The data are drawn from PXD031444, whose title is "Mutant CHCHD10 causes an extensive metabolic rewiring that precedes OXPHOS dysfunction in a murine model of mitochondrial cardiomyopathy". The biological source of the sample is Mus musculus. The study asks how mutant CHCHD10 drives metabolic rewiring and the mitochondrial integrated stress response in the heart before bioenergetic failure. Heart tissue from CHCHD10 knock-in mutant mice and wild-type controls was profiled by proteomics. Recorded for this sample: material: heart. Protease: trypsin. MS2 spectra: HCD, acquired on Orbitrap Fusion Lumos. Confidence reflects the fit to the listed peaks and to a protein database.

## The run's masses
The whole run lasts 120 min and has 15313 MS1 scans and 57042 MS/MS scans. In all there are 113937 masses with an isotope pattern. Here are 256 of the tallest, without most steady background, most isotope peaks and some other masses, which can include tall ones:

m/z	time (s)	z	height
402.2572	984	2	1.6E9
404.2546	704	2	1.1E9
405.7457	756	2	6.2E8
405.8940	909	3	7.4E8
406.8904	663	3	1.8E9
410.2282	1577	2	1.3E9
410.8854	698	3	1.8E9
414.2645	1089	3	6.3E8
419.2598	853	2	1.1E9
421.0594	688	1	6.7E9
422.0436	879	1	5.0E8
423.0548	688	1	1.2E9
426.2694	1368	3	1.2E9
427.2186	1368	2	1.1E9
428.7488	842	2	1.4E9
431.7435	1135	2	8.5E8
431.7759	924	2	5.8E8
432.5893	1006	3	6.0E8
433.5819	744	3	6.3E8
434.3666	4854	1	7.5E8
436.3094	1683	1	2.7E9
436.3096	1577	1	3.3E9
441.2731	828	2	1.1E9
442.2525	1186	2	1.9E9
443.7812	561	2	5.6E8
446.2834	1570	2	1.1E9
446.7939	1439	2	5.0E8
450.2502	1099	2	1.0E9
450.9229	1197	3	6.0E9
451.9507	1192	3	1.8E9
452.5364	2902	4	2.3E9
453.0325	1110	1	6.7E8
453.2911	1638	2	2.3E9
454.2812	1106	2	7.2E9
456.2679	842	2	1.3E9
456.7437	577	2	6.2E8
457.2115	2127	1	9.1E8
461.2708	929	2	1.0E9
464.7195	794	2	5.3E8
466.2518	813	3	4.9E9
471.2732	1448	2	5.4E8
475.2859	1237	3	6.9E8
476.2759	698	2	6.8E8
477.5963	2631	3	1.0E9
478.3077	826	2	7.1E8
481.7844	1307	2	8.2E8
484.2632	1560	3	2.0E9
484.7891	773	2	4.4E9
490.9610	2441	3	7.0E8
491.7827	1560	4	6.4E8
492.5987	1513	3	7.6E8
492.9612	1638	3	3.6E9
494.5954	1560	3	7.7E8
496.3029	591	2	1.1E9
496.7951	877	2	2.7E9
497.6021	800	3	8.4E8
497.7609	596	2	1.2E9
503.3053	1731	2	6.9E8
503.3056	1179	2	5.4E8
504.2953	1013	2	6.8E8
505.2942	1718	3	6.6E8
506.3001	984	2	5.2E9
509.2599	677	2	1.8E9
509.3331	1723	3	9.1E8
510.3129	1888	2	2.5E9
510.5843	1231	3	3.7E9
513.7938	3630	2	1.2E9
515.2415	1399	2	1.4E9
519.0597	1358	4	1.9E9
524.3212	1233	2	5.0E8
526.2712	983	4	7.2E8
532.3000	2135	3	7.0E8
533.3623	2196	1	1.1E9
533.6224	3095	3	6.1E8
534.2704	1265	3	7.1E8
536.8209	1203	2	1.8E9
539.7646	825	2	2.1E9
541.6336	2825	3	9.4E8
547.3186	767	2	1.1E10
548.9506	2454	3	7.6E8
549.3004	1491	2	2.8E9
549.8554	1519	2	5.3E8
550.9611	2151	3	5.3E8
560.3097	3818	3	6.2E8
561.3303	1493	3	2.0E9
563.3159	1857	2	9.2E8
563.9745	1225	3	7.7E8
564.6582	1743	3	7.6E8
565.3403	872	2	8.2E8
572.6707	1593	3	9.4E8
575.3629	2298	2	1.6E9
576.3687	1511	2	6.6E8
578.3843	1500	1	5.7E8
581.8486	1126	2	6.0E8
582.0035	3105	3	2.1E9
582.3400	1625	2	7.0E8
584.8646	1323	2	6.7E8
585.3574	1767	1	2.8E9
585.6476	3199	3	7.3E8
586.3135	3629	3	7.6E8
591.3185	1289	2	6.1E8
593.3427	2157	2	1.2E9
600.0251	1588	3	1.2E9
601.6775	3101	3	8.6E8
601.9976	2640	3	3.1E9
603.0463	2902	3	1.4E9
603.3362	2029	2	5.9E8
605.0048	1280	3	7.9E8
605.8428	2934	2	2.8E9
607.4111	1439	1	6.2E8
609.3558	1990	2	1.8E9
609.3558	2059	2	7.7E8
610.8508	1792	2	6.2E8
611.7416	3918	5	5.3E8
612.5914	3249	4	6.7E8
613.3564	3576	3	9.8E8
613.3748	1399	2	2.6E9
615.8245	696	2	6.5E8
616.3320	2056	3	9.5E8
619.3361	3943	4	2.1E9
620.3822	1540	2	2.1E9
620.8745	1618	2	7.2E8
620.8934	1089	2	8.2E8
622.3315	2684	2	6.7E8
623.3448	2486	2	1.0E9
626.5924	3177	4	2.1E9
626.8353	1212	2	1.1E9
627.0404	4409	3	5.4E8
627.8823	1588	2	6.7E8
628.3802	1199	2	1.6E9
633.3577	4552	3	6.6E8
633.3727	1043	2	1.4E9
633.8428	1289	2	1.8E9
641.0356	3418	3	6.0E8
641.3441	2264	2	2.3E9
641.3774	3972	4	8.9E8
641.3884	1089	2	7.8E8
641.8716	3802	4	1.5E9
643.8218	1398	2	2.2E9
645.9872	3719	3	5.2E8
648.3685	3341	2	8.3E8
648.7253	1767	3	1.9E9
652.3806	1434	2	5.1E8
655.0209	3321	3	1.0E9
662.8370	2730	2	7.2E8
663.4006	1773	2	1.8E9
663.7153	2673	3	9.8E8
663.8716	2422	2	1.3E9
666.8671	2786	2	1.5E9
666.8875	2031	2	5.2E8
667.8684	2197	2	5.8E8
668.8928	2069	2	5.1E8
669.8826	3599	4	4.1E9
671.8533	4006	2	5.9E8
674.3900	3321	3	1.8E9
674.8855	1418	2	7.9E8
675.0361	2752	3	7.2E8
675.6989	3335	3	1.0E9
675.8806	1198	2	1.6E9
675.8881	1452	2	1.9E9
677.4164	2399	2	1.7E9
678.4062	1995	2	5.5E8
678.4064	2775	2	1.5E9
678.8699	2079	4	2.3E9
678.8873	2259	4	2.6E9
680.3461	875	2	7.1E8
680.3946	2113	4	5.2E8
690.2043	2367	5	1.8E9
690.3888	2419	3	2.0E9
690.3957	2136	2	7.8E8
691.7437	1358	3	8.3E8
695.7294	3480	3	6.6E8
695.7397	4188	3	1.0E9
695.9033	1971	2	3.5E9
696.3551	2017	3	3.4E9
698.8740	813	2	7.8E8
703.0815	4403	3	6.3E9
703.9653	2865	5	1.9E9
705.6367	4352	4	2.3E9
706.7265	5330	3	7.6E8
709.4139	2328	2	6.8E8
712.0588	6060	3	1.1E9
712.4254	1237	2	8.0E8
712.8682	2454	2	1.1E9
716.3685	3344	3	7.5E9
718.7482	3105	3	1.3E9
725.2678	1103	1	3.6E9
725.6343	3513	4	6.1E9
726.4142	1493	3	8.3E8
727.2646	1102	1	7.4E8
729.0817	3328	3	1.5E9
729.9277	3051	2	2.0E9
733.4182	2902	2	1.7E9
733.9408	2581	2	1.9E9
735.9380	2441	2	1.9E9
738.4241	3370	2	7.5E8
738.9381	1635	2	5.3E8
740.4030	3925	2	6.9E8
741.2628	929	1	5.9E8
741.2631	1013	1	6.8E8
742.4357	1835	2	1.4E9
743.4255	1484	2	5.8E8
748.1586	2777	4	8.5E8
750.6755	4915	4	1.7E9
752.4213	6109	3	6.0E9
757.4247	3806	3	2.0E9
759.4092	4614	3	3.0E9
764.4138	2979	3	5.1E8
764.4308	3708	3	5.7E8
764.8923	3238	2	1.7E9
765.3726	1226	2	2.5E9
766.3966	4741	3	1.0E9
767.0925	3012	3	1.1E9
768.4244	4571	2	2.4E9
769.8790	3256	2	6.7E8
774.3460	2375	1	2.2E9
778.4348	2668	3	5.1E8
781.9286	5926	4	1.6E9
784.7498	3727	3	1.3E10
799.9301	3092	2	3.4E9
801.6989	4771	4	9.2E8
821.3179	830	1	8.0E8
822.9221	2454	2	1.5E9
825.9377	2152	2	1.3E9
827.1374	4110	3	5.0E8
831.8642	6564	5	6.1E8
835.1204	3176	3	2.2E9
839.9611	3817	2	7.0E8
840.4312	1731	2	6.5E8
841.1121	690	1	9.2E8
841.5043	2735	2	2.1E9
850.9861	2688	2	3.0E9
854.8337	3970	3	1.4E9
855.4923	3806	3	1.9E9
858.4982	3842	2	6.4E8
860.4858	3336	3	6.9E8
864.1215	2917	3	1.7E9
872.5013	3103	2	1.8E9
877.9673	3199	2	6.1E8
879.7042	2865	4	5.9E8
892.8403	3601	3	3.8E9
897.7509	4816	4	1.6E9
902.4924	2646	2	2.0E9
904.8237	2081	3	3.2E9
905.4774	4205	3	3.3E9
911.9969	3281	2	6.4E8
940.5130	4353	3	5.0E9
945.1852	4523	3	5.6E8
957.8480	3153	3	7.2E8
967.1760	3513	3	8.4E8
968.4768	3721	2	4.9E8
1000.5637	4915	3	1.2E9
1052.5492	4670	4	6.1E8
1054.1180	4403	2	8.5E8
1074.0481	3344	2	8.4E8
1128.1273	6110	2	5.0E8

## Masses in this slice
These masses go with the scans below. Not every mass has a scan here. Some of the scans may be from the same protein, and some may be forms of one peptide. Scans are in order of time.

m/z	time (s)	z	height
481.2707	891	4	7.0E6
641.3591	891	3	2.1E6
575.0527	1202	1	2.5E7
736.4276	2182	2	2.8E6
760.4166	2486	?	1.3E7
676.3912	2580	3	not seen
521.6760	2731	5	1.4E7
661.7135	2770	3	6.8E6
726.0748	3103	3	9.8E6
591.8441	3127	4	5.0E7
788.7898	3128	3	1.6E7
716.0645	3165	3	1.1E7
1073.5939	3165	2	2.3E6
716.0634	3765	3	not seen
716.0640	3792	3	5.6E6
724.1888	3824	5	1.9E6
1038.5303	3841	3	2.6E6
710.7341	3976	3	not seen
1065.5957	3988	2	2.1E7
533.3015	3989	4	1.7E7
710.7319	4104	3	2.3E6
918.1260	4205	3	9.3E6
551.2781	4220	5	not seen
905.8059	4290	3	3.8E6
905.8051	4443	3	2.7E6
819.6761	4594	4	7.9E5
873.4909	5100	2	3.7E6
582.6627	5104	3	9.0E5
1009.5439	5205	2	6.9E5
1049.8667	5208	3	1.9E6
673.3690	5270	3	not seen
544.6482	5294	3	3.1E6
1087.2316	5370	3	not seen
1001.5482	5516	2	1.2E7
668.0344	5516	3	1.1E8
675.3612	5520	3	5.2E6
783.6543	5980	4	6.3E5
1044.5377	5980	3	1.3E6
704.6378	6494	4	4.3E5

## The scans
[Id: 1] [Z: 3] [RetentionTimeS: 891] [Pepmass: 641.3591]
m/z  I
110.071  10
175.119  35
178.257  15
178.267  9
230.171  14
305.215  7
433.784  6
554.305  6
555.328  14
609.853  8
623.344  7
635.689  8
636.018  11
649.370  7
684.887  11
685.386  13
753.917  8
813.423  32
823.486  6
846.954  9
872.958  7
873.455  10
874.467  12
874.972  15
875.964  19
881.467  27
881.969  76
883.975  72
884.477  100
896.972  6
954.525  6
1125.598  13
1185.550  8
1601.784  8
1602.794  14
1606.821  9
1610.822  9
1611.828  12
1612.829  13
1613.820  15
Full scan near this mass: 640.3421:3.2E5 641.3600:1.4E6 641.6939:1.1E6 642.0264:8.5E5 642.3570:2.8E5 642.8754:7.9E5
Assigned peaks:
110.07	Imm-H
175.12	y1
305.22	whole tag
433.78	b2++
554.31	y4
555.33	b4++
635.69	precursor-NH3+++
636.02	precursor-NH3+++ iso1
649.37	b6++
684.89	b7++
685.39	b7++ iso1
813.42	y7
1185.55	y10
Plausible peptides:
#1 (+304.21)-K(+304.21)EQDTSAHLER [high]

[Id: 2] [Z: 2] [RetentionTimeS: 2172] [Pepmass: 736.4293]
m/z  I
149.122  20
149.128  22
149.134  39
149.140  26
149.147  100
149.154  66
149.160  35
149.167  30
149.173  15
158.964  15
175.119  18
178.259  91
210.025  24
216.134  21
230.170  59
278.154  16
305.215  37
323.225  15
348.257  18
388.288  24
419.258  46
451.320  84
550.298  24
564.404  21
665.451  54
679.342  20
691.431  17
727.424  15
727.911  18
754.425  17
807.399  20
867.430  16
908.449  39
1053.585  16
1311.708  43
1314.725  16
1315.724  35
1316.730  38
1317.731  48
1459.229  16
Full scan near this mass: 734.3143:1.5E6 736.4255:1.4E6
Assigned peaks:
305.22	whole tag
419.26	b1
451.32	y1
550.30	b2
564.40	y2
665.45	y3
679.34	b3
727.42	precursor-H2O++
727.91	precursor-NH3++
807.40	b4
908.45	b5
1053.59	y6
Plausible peptides:
#1 (+304.21)-NMEQTIK(+304.21) [high]

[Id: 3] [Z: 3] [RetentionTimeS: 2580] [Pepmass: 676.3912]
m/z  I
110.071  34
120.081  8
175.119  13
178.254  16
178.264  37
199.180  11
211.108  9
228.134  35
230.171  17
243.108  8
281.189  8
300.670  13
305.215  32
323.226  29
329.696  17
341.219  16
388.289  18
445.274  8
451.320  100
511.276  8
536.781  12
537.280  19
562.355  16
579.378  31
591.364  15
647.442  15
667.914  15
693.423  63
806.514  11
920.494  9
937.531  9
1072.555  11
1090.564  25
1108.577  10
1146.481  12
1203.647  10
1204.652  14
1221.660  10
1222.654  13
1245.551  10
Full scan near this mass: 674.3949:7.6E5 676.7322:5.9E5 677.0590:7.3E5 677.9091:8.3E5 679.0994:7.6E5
Assigned peaks:
110.07	Imm-H
211.11	b2-NH3
228.13	b2
243.11	internal QN
305.22	whole tag
341.22	b3
451.32	y1
511.28	b9++
562.36	y2-NH3
579.38	y2
591.36	b5
693.42	y3
806.51	y4
920.49	b8
1090.56	b10-H2O
1108.58	b10
1203.65	b11-H2O
1204.65	b11-H2O iso1
1221.66	b11
1222.65	b11 iso1
Plausible peptides:
#1 VQLLHSQNTSLINQK(+304.21) [high]

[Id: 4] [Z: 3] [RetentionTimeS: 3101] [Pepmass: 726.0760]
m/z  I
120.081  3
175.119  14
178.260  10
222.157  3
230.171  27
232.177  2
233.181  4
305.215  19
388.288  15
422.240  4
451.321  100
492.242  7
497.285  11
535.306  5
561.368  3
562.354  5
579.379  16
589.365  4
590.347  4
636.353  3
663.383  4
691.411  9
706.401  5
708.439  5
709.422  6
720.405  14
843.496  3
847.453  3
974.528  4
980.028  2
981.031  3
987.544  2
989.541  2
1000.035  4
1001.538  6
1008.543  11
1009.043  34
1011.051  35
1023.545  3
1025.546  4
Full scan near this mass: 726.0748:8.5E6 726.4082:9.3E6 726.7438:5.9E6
Assigned peaks:
175.12	y1
305.22	whole tag
492.24	y4
720.41	precursor-NH3+++
847.45	y7
1001.54	b12++
Plausible peptides:
#1 (+304.21)-K(+304.21)LAEQELIETSER, carrying a sodium ion in place of a proton (+21.982 Da) at an undetermined site [low]

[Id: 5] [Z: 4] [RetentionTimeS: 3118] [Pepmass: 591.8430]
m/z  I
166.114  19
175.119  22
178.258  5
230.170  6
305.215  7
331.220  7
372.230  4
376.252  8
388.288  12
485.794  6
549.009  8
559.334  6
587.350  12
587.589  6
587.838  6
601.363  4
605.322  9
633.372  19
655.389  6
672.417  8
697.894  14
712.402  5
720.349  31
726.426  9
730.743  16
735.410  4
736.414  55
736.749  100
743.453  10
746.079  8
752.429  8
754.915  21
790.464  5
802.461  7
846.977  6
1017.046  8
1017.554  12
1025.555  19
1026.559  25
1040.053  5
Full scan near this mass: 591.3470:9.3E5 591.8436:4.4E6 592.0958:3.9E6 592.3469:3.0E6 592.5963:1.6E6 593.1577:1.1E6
Assigned peaks:
166.11	y2++
175.12	y1
305.22	whole tag
331.22	y2
372.23	y6++
376.25	b1
485.79	y8++
549.01	y11+++
559.33	y4
587.35	y12+++
587.59	precursor-NH3++++
587.84	precursor-NH3++++ iso1
605.32	b3
633.37	b6++
655.39	y5-NH3
672.42	y5
697.89	b7++
720.35	b4
726.43	y6-NH3
743.45	y6
754.92	b8++
790.46	internal DLK(+304.21)E
846.98	b10++
Plausible peptides:
#1 (+304.21)-ANDDLK(+304.21)ENIAIVERR [high]

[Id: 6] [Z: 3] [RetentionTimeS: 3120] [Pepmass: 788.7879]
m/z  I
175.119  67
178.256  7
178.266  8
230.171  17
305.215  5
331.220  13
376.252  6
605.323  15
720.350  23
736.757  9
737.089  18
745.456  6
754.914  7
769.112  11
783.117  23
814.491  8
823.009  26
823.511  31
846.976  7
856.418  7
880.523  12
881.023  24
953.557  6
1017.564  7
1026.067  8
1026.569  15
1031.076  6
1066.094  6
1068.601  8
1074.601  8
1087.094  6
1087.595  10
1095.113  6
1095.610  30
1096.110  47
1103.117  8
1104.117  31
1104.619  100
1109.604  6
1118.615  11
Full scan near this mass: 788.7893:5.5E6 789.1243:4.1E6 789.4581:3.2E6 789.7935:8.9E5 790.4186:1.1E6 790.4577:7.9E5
Same neutral mass as scan 5, in a different charge state and at about the same time. Shared peaks include scan 5's b1, b3, b4, b8++, b10++, y1 and y2.
Assigned peaks:
175.12	y1
305.22	whole tag
331.22	y2
376.25	b1
605.32	b3
720.35	b4
754.91	b8++
783.12	precursor-NH3+++
814.49	y11-NH3++
823.01	y11++
823.51	y11++ iso1
846.98	b10++
880.52	y12++
881.02	y12++ iso1
953.56	y8-NH3
Plausible peptides:
#1 (+304.21)-ANDDLK(+304.21)ENIAIVERR [high]

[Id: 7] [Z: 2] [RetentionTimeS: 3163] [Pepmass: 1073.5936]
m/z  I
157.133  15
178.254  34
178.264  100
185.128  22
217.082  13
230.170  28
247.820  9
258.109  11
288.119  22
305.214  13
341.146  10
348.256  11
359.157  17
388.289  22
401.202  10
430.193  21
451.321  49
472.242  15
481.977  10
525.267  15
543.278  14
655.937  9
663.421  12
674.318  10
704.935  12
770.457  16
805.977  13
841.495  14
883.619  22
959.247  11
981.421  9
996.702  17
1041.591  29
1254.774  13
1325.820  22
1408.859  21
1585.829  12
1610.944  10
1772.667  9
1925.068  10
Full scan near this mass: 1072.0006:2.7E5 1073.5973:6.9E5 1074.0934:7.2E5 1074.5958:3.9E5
Assigned peaks:
157.13	a2
185.13	b2
258.11	internal DAA
288.12	internal TDA
305.21	whole tag
359.16	internal TDAA
401.20	b4
451.32	y1
472.24	b5
525.27	b6-H2O
543.28	b6
674.32	b7
883.62	y2
996.70	y3
1041.59	precursor-CH4SO++
1254.77	y5
1325.82	y6
1408.86	y7-CH4SO
1610.94	y9-CH4SO
Plausible peptides:
#1 AITDAAMM(+15.99)AEELK(+304.21)K(+304.21) [fairly high]

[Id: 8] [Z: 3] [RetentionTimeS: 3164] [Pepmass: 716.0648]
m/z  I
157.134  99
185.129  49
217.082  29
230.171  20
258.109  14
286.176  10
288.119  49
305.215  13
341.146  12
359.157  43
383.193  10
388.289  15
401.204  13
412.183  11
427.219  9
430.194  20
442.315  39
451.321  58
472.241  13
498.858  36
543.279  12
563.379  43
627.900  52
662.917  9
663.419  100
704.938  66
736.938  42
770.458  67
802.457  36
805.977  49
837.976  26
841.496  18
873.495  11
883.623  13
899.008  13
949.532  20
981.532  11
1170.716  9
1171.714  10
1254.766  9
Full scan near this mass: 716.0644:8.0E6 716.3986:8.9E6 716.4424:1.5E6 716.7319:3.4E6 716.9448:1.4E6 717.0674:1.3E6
The same neutral mass as scan 7, at another charge and at about the same time. Recurring here: scan 7's b2, b4, b5, b6, y1 and y2.
Assigned peaks:
157.13	a2
185.13	b2
217.08	internal TD
258.11	internal DAA
286.18	b3
288.12	internal TDA
305.22	whole tag
359.16	internal TDAA
383.19	b4-H2O
401.20	b4
442.32	y2++
451.32	y1
472.24	b5
498.86	y3++
543.28	b6
563.38	y4++
627.90	y5++
663.42	y6++
704.94	y7-CH4SO++
736.94	y7++
770.46	y8-CH4SO++
802.46	y8++
805.98	y9-CH4SO++
837.98	y9++
841.50	y10-CH4SO++
873.50	y10++
883.62	y2
949.53	y12-CH4SO++
981.53	y12++
Plausible peptides:
#1 AITDAAMM(+15.99)AEELK(+304.21)K(+304.21) [fairly high]

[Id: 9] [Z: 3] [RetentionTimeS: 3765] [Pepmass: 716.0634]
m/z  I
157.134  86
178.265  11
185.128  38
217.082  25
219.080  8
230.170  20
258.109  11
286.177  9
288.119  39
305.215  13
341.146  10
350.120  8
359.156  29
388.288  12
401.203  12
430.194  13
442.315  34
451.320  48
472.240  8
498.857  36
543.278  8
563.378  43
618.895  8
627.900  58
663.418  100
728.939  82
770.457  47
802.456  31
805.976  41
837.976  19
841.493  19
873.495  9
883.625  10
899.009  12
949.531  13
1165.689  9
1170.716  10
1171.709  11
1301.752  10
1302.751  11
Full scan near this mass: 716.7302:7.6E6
The same precursor as scan 8, but 10 min later. A modification may sit on another residue here, which would move the fragments between the two sites. Shared peaks include scan 8's y2++, y3++, y4++, y5++, y6++, y8++, y9++ and y10++.
Assigned peaks:
157.13	a2
185.13	b2
217.08	internal TD
219.08	internal AM(+15.99)
258.11	internal DAA
286.18	b3
288.12	internal TDA
305.22	whole tag
350.12	internal AM(+15.99)M
359.16	internal TDAA
401.20	b4
442.32	y2++
451.32	y1
472.24	b5
498.86	y3++
543.28	b6
563.38	y4++
618.90	y5-H2O++
627.90	y5++
663.42	y6++
728.94	y7++
770.46	y8-CH4SO++
802.46	y8++
805.98	y9-CH4SO++
837.98	y9++
841.49	y10-CH4SO++
873.50	y10++
883.63	y2
Plausible peptides:
#1 AITDAAM(+15.99)MAEELK(+304.21)K(+304.21) [fairly high]

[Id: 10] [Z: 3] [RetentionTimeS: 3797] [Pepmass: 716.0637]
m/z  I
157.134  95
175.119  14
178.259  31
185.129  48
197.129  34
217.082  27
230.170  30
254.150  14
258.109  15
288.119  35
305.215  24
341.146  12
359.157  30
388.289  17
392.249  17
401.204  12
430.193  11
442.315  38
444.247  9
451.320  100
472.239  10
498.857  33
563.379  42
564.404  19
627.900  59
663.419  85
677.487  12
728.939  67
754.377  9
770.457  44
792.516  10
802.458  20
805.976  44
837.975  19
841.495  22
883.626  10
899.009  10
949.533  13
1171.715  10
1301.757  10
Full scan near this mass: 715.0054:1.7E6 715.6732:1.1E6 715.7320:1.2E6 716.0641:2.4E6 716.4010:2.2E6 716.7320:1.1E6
Same precursor as scan 9. Recurring here: that scan's y2++, y3++, y4++, y5++, y6++, y7++, y8++ and y9++.
Assigned peaks:
157.13	a2
185.13	b2
217.08	internal TD
258.11	internal DAA
288.12	internal TDA
305.22	whole tag
359.16	internal TDAA
401.20	b4
442.32	y2++
444.25	a5
451.32	y1
472.24	b5
498.86	y3++
563.38	y4++
627.90	y5++
663.42	y6++
728.94	y7++
770.46	y8-CH4SO++
802.46	y8++
805.98	y9-CH4SO++
837.98	y9++
883.63	y2
Plausible peptides:
#1 AITDAAM(+15.99)MAEELK(+304.21)K(+304.21) [fairly high]

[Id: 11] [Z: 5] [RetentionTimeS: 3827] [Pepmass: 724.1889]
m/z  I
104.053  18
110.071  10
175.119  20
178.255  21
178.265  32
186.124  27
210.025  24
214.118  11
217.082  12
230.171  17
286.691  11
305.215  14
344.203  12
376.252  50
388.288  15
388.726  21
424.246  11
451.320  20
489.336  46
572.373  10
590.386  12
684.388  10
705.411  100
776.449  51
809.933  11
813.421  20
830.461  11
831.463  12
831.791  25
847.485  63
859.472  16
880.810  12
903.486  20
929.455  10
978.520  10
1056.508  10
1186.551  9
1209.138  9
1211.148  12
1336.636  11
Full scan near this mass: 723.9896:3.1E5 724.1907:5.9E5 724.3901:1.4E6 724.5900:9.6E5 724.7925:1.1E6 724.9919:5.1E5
Assigned peaks:
104.05	Imm-M
110.07	Imm-H
175.12	y1
217.08	internal TD
305.22	whole tag
376.25	b1
489.34	b2
572.37	b3-H2O
590.39	b3
705.41	b4
776.45	b5
813.42	y7
831.46	y16+++
831.79	y16+++ iso1
847.49	b6
978.52	b7
1056.51	y9
Plausible peptides:
#1 (+304.21)-AITDAAMM(+15.99)AEELK(+304.21)K(+304.21)EQDTSAHLER [fairly high]
#2 (+304.21)-AITDAAM(+15.99)MAEELK(+304.21)K(+304.21)EQDTSAHLER [very low]
Too few site-determining ions to place the modification firmly.

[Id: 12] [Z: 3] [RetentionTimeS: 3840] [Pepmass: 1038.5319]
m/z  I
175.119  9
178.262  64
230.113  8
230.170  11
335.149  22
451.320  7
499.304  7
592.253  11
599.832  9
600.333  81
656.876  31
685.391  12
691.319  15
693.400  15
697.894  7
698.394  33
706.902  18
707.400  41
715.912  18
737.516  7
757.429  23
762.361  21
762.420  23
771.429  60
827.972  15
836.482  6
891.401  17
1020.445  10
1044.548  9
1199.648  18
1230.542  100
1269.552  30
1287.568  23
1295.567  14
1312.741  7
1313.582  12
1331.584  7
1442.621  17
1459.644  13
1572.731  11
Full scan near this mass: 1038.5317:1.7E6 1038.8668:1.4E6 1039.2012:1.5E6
Assigned peaks:
175.12	y1
230.11	internal TQ
335.15	y2
499.30	b3++
592.25	y4
600.33	b5++
656.88	b6++
691.32	y5
698.39	b7-H2O++
707.40	b7++
737.52	b1
762.36	y6
762.42	b8-H2O++
771.43	b8++
827.97	b9++
891.40	y7
1020.45	y8
1199.65	b5
1230.54	y10
1312.74	b6
1313.58	y11-H2O
1331.58	y11
1442.62	y12-NH3
1459.64	y12
1572.73	y13
Plausible peptides:
#1 (+304.21)-K(+304.21)MESDLTQLQTE(-18.01)VEEAVQEC(+57.02)R [medium]
#2 (+304.21)-K(+304.21)MESDLTQLQT(-18.01)EVEEAVQEC(+57.02)R [very low]
Too few site-determining ions to place the modification firmly.

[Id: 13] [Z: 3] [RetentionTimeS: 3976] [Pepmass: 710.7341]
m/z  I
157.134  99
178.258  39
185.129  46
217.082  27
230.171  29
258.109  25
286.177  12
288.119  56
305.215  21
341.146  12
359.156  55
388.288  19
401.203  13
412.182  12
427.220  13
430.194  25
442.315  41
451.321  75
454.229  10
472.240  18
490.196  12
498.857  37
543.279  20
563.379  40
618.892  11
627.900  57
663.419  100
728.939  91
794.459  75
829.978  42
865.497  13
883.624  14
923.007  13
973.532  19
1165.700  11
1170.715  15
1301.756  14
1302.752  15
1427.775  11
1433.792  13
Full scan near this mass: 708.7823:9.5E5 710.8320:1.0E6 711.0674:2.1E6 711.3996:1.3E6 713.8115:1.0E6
Relative to scan 9, this peptide measures about 15.99 Da lighter. Recurring here: that scan's y1, y2, y2++, y3++, y4++, y5++, y6++ and y7++. Shifted by that mass, divided by the ion's charge: that scan's y8++ to 794.46, y9++ to 829.98, y10++ to 865.50.
Assigned peaks:
157.13	a2
185.13	b2
217.08	internal TD
258.11	internal DAA
286.18	b3
288.12	internal TDA
305.22	whole tag
359.16	internal TDAA
401.20	b4
442.32	y2++
451.32	y1
454.23	b5-H2O
472.24	b5
498.86	y3++
543.28	b6
563.38	y4++
618.89	y5-H2O++
627.90	y5++
663.42	y6++
728.94	y7++
794.46	y8++
829.98	y9++
865.50	y10++
883.62	y2
923.01	y11++
973.53	y12++
Plausible peptides:
#1 AITDAAMMAEELK(+304.21)K(+304.21) [high]

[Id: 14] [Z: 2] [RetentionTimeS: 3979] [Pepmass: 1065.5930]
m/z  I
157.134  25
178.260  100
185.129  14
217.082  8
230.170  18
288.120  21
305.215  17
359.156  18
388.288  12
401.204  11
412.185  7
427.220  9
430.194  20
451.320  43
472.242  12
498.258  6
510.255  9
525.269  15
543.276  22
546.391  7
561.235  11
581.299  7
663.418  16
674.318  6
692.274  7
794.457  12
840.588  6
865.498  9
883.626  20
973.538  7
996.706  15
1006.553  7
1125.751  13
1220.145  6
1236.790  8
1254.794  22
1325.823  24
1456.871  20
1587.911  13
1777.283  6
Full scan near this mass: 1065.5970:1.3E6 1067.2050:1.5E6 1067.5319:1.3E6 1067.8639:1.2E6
Same neutral mass as scan 13, in a different charge state and at about the same time. Shared peaks include that scan's b4, b5, b6, y1, y2, y8++, y10++ and y12++.
Assigned peaks:
157.13	a2
185.13	b2
217.08	internal TD
288.12	internal TDA
305.22	whole tag
359.16	internal TDAA
401.20	b4
451.32	y1
472.24	b5
525.27	b6-H2O
543.28	b6
546.39	internal LK(+304.21)
674.32	b7
794.46	y8++
865.50	y10++
883.63	y2
973.54	y12++
996.71	y3
1125.75	y4
1236.79	y5-H2O
1254.79	y5
1325.82	y6
1456.87	y7
1587.91	y8
Plausible peptides:
#1 AITDAAMMAEELK(+304.21)K(+304.21) [high]

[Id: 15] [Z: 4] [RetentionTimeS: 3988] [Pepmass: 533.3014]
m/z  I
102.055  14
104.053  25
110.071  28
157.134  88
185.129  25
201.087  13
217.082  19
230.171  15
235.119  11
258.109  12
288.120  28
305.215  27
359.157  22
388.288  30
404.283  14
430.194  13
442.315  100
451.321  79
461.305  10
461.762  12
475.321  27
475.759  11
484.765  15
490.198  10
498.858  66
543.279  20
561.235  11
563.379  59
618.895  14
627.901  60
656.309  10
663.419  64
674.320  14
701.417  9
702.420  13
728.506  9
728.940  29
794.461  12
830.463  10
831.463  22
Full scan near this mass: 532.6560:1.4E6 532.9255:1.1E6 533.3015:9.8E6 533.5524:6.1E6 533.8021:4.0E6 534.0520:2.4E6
Same neutral mass as scan 13, at another charge and at about the same time. Recurring here: scan 13's y1, y2++, y3++, y4++, y5++, y6++, y7++ and y8++.
Assigned peaks:
102.06	Imm-E
104.05	Imm-M
157.13	a2
185.13	b2
201.09	internal AE
217.08	internal TD
258.11	internal DAA
288.12	internal TDA
305.22	whole tag
359.16	internal TDAA
442.32	y2++
451.32	y1
498.86	y3++
543.28	b6
563.38	y4++
618.90	y5-H2O++
627.90	y5++
656.31	b7-H2O
663.42	y6++
674.32	b7
728.94	y7++
794.46	y8++
Plausible peptides:
#1 AITDAAMMAEELK(+304.21)K(+304.21) [high]

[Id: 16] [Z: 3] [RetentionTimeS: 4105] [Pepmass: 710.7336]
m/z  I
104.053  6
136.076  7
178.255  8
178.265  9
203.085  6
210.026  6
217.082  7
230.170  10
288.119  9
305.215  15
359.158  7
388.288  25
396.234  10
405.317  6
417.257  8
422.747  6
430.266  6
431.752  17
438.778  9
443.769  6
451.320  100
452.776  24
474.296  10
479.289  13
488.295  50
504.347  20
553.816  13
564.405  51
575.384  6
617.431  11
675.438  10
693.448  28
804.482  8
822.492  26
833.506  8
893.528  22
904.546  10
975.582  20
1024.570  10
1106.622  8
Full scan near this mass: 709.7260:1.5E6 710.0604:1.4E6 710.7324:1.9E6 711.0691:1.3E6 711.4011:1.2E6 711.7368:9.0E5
Assigned peaks:
104.05	Imm-M
203.09	internal AM
217.08	internal TD
288.12	internal TDA
305.22	whole tag
359.16	internal TDAA
405.32	a1
417.26	b5++
443.77	b6-H2O++
451.32	y1
452.78	b6++
479.29	b7-H2O++
488.30	b7++
504.35	b2
553.82	b8++
564.41	y2
617.43	b3
675.44	y3-H2O
693.45	y3
804.48	y4-H2O
822.49	y4
833.51	b5
893.53	y5
904.55	b6
975.58	b7
1024.57	y6
1106.62	b8
Plausible peptides:
#1 K(+304.21)AITDAAMMAEELK(+304.21) [medium]
#2 (+304.21)-KAITDAAMMAEELK(+304.21) [very low]
Too few site-determining ions to place the modification firmly.

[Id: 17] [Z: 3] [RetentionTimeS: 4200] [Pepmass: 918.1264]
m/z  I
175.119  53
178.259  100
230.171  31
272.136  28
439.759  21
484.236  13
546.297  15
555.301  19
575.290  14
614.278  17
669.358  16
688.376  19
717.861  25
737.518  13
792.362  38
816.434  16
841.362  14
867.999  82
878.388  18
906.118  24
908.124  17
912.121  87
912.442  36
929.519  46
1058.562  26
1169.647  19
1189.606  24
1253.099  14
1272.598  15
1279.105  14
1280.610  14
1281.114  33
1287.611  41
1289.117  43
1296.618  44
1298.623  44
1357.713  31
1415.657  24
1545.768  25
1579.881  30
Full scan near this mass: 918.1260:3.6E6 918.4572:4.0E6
Assigned peaks: none made
Plausible peptides: not identified

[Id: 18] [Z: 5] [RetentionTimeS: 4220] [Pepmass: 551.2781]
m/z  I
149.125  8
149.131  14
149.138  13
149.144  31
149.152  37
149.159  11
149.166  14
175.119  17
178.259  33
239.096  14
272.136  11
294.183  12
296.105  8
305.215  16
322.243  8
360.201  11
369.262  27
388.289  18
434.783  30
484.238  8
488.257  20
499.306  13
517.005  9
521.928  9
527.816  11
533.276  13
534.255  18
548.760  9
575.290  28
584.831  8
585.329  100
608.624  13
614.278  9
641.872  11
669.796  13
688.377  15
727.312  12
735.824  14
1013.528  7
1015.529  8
Assigned peaks:
175.12	y1
272.14	y2-NH3
305.22	whole tag
360.20	y3
369.26	b1++
434.78	b2++
488.26	y4
499.31	b3++
527.82	b4++
548.76	y9++
575.29	y5
585.33	b5++
614.28	y10++
641.87	b6++
669.80	y11-H2O++
688.38	y6
727.31	y12-NH3++
735.82	y12++
Plausible peptides:
#1 (+304.21)-K(+304.21)MEGDLNEMEIQLSQANR, carrying a calcium ion in place of two protons (+37.947 Da) at an undetermined site [fairly high]

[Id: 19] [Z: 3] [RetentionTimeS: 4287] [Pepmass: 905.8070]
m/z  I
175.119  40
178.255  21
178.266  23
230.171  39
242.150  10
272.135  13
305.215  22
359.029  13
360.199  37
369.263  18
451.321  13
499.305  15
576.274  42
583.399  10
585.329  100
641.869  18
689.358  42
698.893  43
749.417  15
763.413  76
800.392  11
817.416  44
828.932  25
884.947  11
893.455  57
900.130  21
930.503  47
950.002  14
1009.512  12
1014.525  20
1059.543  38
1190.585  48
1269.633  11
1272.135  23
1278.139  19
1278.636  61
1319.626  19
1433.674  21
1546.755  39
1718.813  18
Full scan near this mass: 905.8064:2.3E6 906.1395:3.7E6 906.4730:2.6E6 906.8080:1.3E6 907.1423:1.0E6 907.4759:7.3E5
Compared with scan 18, the neutral mass is about 36.95 Da lighter. Recurring here: that scan's b1++, b3++, b5++, b6++, y1 and y3.
Assigned peaks:
175.12	y1
242.15	internal IQ
272.14	y2-NH3
305.22	whole tag
360.20	y3
369.26	b1++
499.31	b3++
576.27	y5
585.33	b5++
641.87	b6++
689.36	y6
698.89	b7++
763.41	b8++
800.39	y7-NH3
817.42	y7
828.93	b9++
884.95	b10-NH3++
893.46	b10++
900.13	precursor-NH3+++
930.50	y8
950.00	b11++
1059.54	y9
1190.59	y10
1319.63	y11
1433.67	y12
1546.76	y13
1718.81	y15
Plausible peptides:
#1 (+304.21)-K(+304.21)MEGDLNEMEIQLSQ(+0.98)ANR [fairly high]

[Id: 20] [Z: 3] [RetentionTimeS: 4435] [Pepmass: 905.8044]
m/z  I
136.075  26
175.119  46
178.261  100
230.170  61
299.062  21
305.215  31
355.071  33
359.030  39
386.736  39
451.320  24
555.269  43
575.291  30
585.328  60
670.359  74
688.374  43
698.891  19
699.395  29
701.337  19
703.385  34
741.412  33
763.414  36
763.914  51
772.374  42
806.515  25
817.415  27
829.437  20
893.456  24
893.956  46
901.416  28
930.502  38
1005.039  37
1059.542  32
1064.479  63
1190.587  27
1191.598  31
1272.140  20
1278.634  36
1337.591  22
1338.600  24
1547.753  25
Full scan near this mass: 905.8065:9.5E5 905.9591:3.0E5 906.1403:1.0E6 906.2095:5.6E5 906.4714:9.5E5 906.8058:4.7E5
The same precursor as scan 19, but 2 min later. A modification may sit on another residue here, which would move the fragments between the two sites. Shared peaks include scan 19's b7++, b8++, b10++, y1, y7, y8, y9 and y10.
Assigned peaks:
175.12	y1
305.22	whole tag
575.29	y5
585.33	b5++
670.36	y6-H2O
688.37	y6
698.89	b7++
699.40	b7++ iso1
763.41	b8++
763.91	b8++ iso1
817.42	y7
893.46	b10++
893.96	b10++ iso1
930.50	y8
1059.54	y9
1190.59	y10
1191.60	y10 iso1
Plausible peptides:
#1 (+304.21)-K(+304.21)MEGDLNEMEIQ(+0.98)LSQANR [high]

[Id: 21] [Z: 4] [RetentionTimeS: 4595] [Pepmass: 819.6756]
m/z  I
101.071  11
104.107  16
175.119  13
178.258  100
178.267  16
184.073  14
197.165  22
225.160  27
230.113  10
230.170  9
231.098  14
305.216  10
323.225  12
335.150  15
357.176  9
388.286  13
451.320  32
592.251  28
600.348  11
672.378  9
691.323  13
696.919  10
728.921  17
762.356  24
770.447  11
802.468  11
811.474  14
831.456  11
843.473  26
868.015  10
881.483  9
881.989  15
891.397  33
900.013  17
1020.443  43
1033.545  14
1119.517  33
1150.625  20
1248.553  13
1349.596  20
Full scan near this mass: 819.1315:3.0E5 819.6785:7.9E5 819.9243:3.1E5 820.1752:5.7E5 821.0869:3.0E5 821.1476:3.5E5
Assigned peaks:
101.07	Imm-Q
175.12	y1
230.11	internal TQ
231.10	internal TE
305.22	whole tag
335.15	y2
357.18	internal VQE
592.25	y4
600.35	b10+++
672.38	b6++
691.32	y5
728.92	b7++
762.36	y6
843.47	b9++
891.40	y7
900.01	b10++
1020.44	y8
1119.52	y9
1248.55	y10
1349.60	y11
Plausible peptides:
#1 K(+304.21)K(+304.21)M(+15.99)ESDLTQLQTEVEEAVQEC(+57.02)R [medium]
#2 (+304.21)-KK(+304.21)M(+15.99)ESDLTQLQTEVEEAVQEC(+57.02)R [very low]
Too few site-determining ions to place the modification firmly.

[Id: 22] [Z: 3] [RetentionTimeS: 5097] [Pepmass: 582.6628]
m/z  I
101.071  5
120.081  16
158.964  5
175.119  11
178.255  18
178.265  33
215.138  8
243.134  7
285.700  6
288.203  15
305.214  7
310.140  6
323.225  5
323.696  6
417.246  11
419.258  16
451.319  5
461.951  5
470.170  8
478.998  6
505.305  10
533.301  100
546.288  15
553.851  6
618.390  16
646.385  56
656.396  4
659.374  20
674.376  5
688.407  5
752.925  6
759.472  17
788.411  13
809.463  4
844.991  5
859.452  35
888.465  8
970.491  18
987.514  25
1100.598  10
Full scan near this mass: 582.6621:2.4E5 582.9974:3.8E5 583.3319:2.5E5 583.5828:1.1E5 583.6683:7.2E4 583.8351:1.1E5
Assigned peaks:
101.07	Imm-Q
175.12	y1
215.14	internal EL-CO
243.13	internal EL
288.20	y2
305.21	whole tag
417.25	y3
419.26	b1
505.31	a2
533.30	b2
546.29	y4
618.39	a3
646.39	b3
659.37	y5
759.47	b4
788.41	y6
859.45	y7
970.49	y8-NH3
987.51	y8
1100.60	y9
Plausible peptides:
#1 (+304.21)-NNLLQAELEELR [high]

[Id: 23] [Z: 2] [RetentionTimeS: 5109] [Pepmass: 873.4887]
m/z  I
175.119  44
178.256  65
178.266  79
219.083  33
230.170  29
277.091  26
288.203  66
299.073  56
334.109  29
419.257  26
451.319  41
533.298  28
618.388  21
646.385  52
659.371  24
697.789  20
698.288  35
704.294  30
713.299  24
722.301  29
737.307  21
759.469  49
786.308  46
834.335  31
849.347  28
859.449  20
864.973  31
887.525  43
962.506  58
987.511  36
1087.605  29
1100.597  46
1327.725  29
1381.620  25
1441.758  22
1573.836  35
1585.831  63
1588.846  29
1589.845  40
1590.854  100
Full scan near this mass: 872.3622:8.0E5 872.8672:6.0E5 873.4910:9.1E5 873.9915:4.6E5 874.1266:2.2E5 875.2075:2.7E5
The same neutral mass as scan 22, at another charge and at about the same time. Shared peaks include scan 22's b3, b4, y1, y2, y5, y7, y8 and y9.
Assigned peaks:
175.12	y1
288.20	y2
419.26	b1
533.30	b2
618.39	a3
646.39	b3
659.37	y5
759.47	b4
859.45	y7
864.97	precursor-NH3++
887.53	b5
987.51	y8
1087.61	b7
1100.60	y9
1327.73	y11
1441.76	b10-NH3
Plausible peptides:
#1 (+304.21)-NNLLQAELEELR [high]

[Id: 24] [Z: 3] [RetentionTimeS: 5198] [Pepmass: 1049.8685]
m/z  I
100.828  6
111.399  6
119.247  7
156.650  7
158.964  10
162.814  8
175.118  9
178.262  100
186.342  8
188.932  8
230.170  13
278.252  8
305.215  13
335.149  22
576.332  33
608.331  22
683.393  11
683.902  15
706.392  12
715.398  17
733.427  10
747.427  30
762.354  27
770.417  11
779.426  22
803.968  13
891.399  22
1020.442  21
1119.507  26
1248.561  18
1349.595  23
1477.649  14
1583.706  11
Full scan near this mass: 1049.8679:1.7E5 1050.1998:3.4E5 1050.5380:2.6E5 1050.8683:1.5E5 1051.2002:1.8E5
Assigned peaks:
175.12	y1
305.22	whole tag
335.15	y2
608.33	b5++
706.39	b7-H2O++
715.40	b7++
762.35	y6
770.42	b8-H2O++
779.43	b8++
891.40	y7
1020.44	y8
1119.51	y9
1248.56	y10
1349.60	y11
1477.65	y12
Plausible peptides:
#1 (+304.21)-K(+304.21)M(+15.99)ESDLTQLQTEVEEAVQEC(+57.02)R [high]

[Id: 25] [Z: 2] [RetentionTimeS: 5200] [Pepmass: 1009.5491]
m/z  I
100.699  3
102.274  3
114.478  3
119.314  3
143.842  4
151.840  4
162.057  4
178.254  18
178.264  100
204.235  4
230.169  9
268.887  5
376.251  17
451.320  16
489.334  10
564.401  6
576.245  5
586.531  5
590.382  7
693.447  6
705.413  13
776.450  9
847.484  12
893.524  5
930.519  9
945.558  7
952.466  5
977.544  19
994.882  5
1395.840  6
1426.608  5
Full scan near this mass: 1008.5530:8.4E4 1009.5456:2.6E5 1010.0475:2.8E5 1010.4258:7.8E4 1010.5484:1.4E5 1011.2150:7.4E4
Assigned peaks:
376.25	b1
451.32	y1
489.33	b2
564.40	y2
590.38	b3
693.45	y3
705.41	b4
776.45	b5
847.48	b6
893.52	y5
977.54	precursor-CH4SO++
Plausible peptides:
#1 (+304.21)-AITDAAMM(+15.99)AEELK(+304.21) [low]
#2 (+304.21)-AITDAAM(+15.99)MAEELK(+304.21) [low]
Too few site-determining ions to place the modification firmly.

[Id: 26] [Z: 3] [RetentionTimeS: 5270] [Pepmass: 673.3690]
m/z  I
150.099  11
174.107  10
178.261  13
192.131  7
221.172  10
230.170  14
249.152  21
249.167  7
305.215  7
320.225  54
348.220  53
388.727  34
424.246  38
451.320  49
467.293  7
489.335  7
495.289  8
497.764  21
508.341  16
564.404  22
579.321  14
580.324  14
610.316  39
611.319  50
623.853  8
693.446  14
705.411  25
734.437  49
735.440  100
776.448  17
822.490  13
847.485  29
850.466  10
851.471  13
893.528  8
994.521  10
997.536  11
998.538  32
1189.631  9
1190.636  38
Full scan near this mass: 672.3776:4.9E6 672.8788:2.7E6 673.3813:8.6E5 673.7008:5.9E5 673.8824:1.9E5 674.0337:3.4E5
Against scan 11, this peptide measures about 1598.82 Da lighter. The peaks in common include scan 11's b2, b4, b5 and b6.
Assigned peaks:
305.22	whole tag
451.32	y1
489.34	b2
564.40	y2
693.45	y3
705.41	b4
776.45	b5
822.49	y4
847.49	b6
893.53	y5
994.52	b7
Plausible peptides:
#1 (+304.21)-AITDAAM(+15.99)MAEELK(+304.21) [high]

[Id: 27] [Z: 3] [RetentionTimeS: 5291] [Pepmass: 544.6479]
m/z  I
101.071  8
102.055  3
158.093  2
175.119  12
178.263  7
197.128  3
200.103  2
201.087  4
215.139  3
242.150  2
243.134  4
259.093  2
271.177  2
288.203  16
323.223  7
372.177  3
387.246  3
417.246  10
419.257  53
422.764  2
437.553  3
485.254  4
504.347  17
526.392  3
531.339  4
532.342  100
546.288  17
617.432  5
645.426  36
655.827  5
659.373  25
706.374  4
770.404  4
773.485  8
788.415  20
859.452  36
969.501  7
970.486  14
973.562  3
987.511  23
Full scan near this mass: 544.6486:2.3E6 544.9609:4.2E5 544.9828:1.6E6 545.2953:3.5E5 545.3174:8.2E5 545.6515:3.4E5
Assigned peaks:
101.07	Imm-Q
102.06	Imm-E
158.09	y1-NH3
175.12	y1
200.10	internal QA
201.09	internal AE
215.14	internal EI-CO
242.15	internal LQ
243.13	internal EI
259.09	internal EE
271.18	y2-NH3
288.20	y2
372.18	internal EIE
417.25	y3
419.26	b1
485.25	y8-H2O++
504.35	a2
532.34	b2
546.29	y4
617.43	a3
645.43	b3
659.37	y5
770.40	y6-H2O
773.49	b4
788.42	y6
859.45	y7
969.50	y8-H2O
970.49	y8-NH3
973.56	b6
987.51	y8
Plausible peptides:
#1 (+304.21)-NLLQAEIEELR [low]
#2 (+304.21)-NLLQAELEELR [low]
Mass alone cannot separate the I and L versions.

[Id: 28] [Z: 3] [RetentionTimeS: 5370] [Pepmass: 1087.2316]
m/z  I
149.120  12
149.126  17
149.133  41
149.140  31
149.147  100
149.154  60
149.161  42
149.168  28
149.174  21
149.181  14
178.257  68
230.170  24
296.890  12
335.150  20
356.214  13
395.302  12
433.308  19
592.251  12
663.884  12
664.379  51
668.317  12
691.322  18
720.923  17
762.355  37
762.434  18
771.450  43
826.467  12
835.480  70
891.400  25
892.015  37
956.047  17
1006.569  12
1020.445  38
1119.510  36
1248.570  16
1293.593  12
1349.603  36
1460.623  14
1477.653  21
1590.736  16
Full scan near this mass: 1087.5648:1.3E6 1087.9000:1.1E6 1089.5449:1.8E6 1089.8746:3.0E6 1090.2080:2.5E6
Compared with scan 24, this peptide measures about 112.09 Da heavier. The peaks in common include that scan's y2, y6, y7, y8, y9, y10, y11 and y12. Shifted by that mass, divided by the ion's charge: scan 24's b5++ to 664.38 (b6++ here), b7++ to 771.45 (b8++ here), b8++ to 835.48 (b9++ here).
Assigned peaks:
335.15	y2
433.31	b2++
592.25	y4
664.38	b6++
691.32	y5
720.92	b7++
762.36	y6
762.43	b8-H2O++
771.45	b8++
826.47	b9-H2O++
835.48	b9++
891.40	y7
892.02	b10++
956.05	b11++
1006.57	b12++
1020.45	y8
1119.51	y9
1248.57	y10
1349.60	y11
1460.62	y12-NH3
1477.65	y12
1590.74	y13
Plausible peptides:
#1 K(+304.21)K(+304.21)MESDLTQLQTEVEEAVQEC(+57.02)R [medium]
#2 (+304.21)-KK(+304.21)MESDLTQLQTEVEEAVQEC(+57.02)R [very low]
Too few site-determining ions to place the modification firmly.

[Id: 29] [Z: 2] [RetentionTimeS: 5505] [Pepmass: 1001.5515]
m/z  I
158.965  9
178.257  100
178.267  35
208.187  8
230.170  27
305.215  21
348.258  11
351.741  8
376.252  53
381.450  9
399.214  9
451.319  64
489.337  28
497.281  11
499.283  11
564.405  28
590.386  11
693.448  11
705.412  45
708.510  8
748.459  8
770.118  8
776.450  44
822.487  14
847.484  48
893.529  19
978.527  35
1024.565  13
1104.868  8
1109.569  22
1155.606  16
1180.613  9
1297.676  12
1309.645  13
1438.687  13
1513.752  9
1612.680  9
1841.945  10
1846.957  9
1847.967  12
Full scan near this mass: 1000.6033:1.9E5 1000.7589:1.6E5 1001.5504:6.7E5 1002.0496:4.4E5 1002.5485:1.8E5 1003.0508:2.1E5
Relative to scan 26, this peptide measures about 16.00 Da lighter. The peaks in common include that scan's b4, b5, b6, y1, y2, y3, y4 and y5. Shifted by that mass: scan 26's b7 to 978.53.
Assigned peaks:
305.22	whole tag
348.26	a1
376.25	b1
451.32	y1
489.34	b2
564.41	y2
590.39	b3
693.45	y3
705.41	b4
748.46	a5
776.45	b5
822.49	y4
847.48	b6
893.53	y5
978.53	b7
1024.57	y6
1109.57	b8
1155.61	y7
1180.61	b9
1297.68	y9
1309.65	b10
1438.69	b11
1513.75	y11
Plausible peptides:
#1 (+304.21)-AITDAAMMAEELK(+304.21) [high]

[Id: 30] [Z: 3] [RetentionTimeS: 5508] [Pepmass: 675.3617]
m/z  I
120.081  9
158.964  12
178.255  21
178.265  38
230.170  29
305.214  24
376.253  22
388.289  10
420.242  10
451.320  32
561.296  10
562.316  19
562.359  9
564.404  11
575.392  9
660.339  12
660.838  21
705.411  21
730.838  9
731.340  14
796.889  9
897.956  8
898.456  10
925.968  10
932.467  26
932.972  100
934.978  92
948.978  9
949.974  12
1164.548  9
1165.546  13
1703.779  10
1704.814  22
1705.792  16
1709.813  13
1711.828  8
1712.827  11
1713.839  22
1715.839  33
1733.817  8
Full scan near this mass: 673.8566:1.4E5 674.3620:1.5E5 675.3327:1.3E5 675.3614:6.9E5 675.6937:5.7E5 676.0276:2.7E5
Assigned peaks:
305.21	whole tag
376.25	b1
451.32	y1
564.40	y2
660.34	y9++
705.41	b4
Plausible peptides:
#1 (+304.21)-AITDAAMMAEELK(+304.21) plus a sodium ion in place of a proton (+21.982 Da), site not determined [low]

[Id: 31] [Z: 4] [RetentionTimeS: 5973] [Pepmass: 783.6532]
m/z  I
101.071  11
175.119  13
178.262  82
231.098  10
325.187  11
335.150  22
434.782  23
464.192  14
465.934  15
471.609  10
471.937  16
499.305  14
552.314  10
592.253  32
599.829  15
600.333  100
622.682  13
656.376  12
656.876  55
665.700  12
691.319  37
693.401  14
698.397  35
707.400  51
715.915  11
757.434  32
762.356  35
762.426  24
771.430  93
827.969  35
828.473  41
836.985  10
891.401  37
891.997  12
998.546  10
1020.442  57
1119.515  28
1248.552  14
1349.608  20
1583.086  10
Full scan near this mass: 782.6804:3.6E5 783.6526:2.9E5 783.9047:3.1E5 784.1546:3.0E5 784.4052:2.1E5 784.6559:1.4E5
Compared with scan 24, this peptide measures about 16.00 Da lighter. Recurring here: that scan's y1, y2, y6, y7, y8, y9, y10 and y11. Shifted by that mass, divided by the ion's charge: that scan's b5++ to 600.33, b7++ to 707.40, b8++ to 771.43.
Assigned peaks:
101.07	Imm-Q
175.12	y1
231.10	internal TE
335.15	y2
434.78	b2++
464.19	y3
499.31	b3++
592.25	y4
600.33	b5++
656.88	b6++
691.32	y5
698.40	b7-H2O++
707.40	b7++
762.36	y6
762.43	b8-H2O++
771.43	b8++
827.97	b9++
828.47	b9++ iso1
891.40	y7
892.00	b10++
1020.44	y8
1119.52	y9
1248.55	y10
1349.61	y11
Plausible peptides:
#1 (+304.21)-K(+304.21)MESDLTQLQTEVEEAVQEC(+57.02)R [high]

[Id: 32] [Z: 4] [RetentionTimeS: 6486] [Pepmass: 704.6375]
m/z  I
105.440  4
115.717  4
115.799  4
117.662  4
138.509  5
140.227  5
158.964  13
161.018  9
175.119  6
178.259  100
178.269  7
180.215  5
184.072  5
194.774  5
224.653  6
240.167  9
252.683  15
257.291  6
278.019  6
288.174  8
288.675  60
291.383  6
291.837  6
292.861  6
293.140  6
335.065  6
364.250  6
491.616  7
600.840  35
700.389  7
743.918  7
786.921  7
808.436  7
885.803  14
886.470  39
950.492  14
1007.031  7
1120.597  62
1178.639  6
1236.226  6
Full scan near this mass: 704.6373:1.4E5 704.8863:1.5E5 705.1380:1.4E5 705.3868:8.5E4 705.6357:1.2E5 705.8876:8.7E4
Assigned peaks:
175.12	y1
288.68	b2++
600.84	y10++
743.92	b10++
808.44	b11++
886.47	y15++
950.49	y16++
1007.03	y17++
1120.60	y19++
Plausible peptides:
#1 (+304.21)-RN(+0.98)NLLQAELEELRAVVEQTER [medium]
#2 (+304.21)-RNN(+0.98)LLQAELEELRAVVEQTER [very low]
Too few site-determining ions to place the modification firmly.

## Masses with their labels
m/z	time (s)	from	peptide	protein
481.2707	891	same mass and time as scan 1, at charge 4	(+304.21)-K(+304.21)EQDTSAHLER	Myh6 (or a close relative)
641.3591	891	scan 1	(+304.21)-K(+304.21)EQDTSAHLER	Myh6 (or a close relative)
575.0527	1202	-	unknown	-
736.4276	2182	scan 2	(+304.21)-NMEQTIK(+304.21)	Myh6 (or a close relative)
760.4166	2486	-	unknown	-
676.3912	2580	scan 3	VQLLHSQNTSLINQK(+304.21)	Myh6 (or a close relative)
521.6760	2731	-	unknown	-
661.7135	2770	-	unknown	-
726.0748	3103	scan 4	(+304.21)-K(+304.21)LAEQELIETSER + a sodium ion in place of a proton (+21.982 Da) (site open) (only a guess)	Myh6 (or a close relative), if the peptide is right
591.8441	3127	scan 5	(+304.21)-ANDDLK(+304.21)ENIAIVERR	Myh6 (or a close relative)
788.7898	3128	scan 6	(+304.21)-ANDDLK(+304.21)ENIAIVERR	Myh6 (or a close relative)
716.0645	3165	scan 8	AITDAAMM(+15.99)AEELK(+304.21)K(+304.21)	Myh6 (or a close relative)
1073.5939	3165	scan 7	AITDAAMM(+15.99)AEELK(+304.21)K(+304.21)	Myh6 (or a close relative)
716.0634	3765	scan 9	AITDAAM(+15.99)MAEELK(+304.21)K(+304.21)	Myh6 (or a close relative)
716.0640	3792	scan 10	AITDAAM(+15.99)MAEELK(+304.21)K(+304.21)	Myh6 (or a close relative)
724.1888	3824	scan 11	(+304.21)-AITDAAMM(+15.99)AEELK(+304.21)K(+304.21)EQDTSAHLER (site uncertain)	Myh6 (or a close relative)
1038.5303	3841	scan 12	(+304.21)-K(+304.21)MESDLTQLQTE(-18.01)VEEAVQEC(+57.02)R (site uncertain)	Myh6
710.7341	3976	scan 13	AITDAAMMAEELK(+304.21)K(+304.21)	Myh6 (or a close relative)
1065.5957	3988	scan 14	AITDAAMMAEELK(+304.21)K(+304.21)	Myh6 (or a close relative)
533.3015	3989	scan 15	AITDAAMMAEELK(+304.21)K(+304.21)	Myh6 (or a close relative)
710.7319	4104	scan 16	K(+304.21)AITDAAMMAEELK(+304.21) (site uncertain)	Myh6 (or a close relative)
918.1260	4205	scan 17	unknown	-
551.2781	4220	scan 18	(+304.21)-K(+304.21)MEGDLNEMEIQLSQANR with a calcium ion in place of two protons (+37.947 Da); the site is not settled	Myh6
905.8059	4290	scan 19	(+304.21)-K(+304.21)MEGDLNEMEIQLSQ(+0.98)ANR	Myh6
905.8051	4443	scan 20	(+304.21)-K(+304.21)MEGDLNEMEIQ(+0.98)LSQANR	Myh6
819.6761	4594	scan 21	K(+304.21)K(+304.21)M(+15.99)ESDLTQLQTEVEEAVQEC(+57.02)R (site uncertain)	Myh6
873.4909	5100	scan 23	(+304.21)-NNLLQAELEELR	Myh6 (or a close relative)
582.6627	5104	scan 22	(+304.21)-NNLLQAELEELR	Myh6 (or a close relative)
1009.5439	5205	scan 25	(+304.21)-AITDAAMM(+15.99)AEELK(+304.21) (site uncertain)	Myh6 (or a close relative)
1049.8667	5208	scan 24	(+304.21)-K(+304.21)M(+15.99)ESDLTQLQTEVEEAVQEC(+57.02)R	Myh6
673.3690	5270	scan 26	(+304.21)-AITDAAM(+15.99)MAEELK(+304.21)	Myh6 (or a close relative)
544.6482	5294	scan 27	(+304.21)-NLLQAEIEELR (I or L uncertain)	Myh6 (or a close relative)
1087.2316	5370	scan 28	K(+304.21)K(+304.21)MESDLTQLQTEVEEAVQEC(+57.02)R (site uncertain)	Myh6
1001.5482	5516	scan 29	(+304.21)-AITDAAMMAEELK(+304.21)	Myh6 (or a close relative)
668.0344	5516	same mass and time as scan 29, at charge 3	(+304.21)-AITDAAMMAEELK(+304.21)	Myh6 (or a close relative)
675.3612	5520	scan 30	(+304.21)-AITDAAMMAEELK(+304.21) plus a sodium ion in place of a proton (+21.982 Da), site not determined (only a guess)	Myh6 (or a close relative), if the peptide is right
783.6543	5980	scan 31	(+304.21)-K(+304.21)MESDLTQLQTEVEEAVQEC(+57.02)R	Myh6
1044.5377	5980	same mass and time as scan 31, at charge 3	(+304.21)-K(+304.21)MESDLTQLQTEVEEAVQEC(+57.02)R	Myh6
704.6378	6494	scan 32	(+304.21)-RN(+0.98)NLLQAELEELRAVVEQTER (uncertain)	Myh6 (or a close relative), if the peptide is right

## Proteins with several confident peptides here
- Scans 1, 2, 3, 5, 6, 7, 8, 9, 10, 11, 12, 13, 14, 15, 16, 18, 19, 20, 21, 22, 23, 24, 25, 26, 27, 28, 29 and 31: 13 peptides of Myosin-6 (Myh6, Q02566). These scans cover residues 1619-1636, 1665-1691, 1715-1751, 1759-1783 and 1787-1793 of its 1938 residues. 10 of the peptides could also come from a close relative. Scans 4, 30 and 32 may belong here too.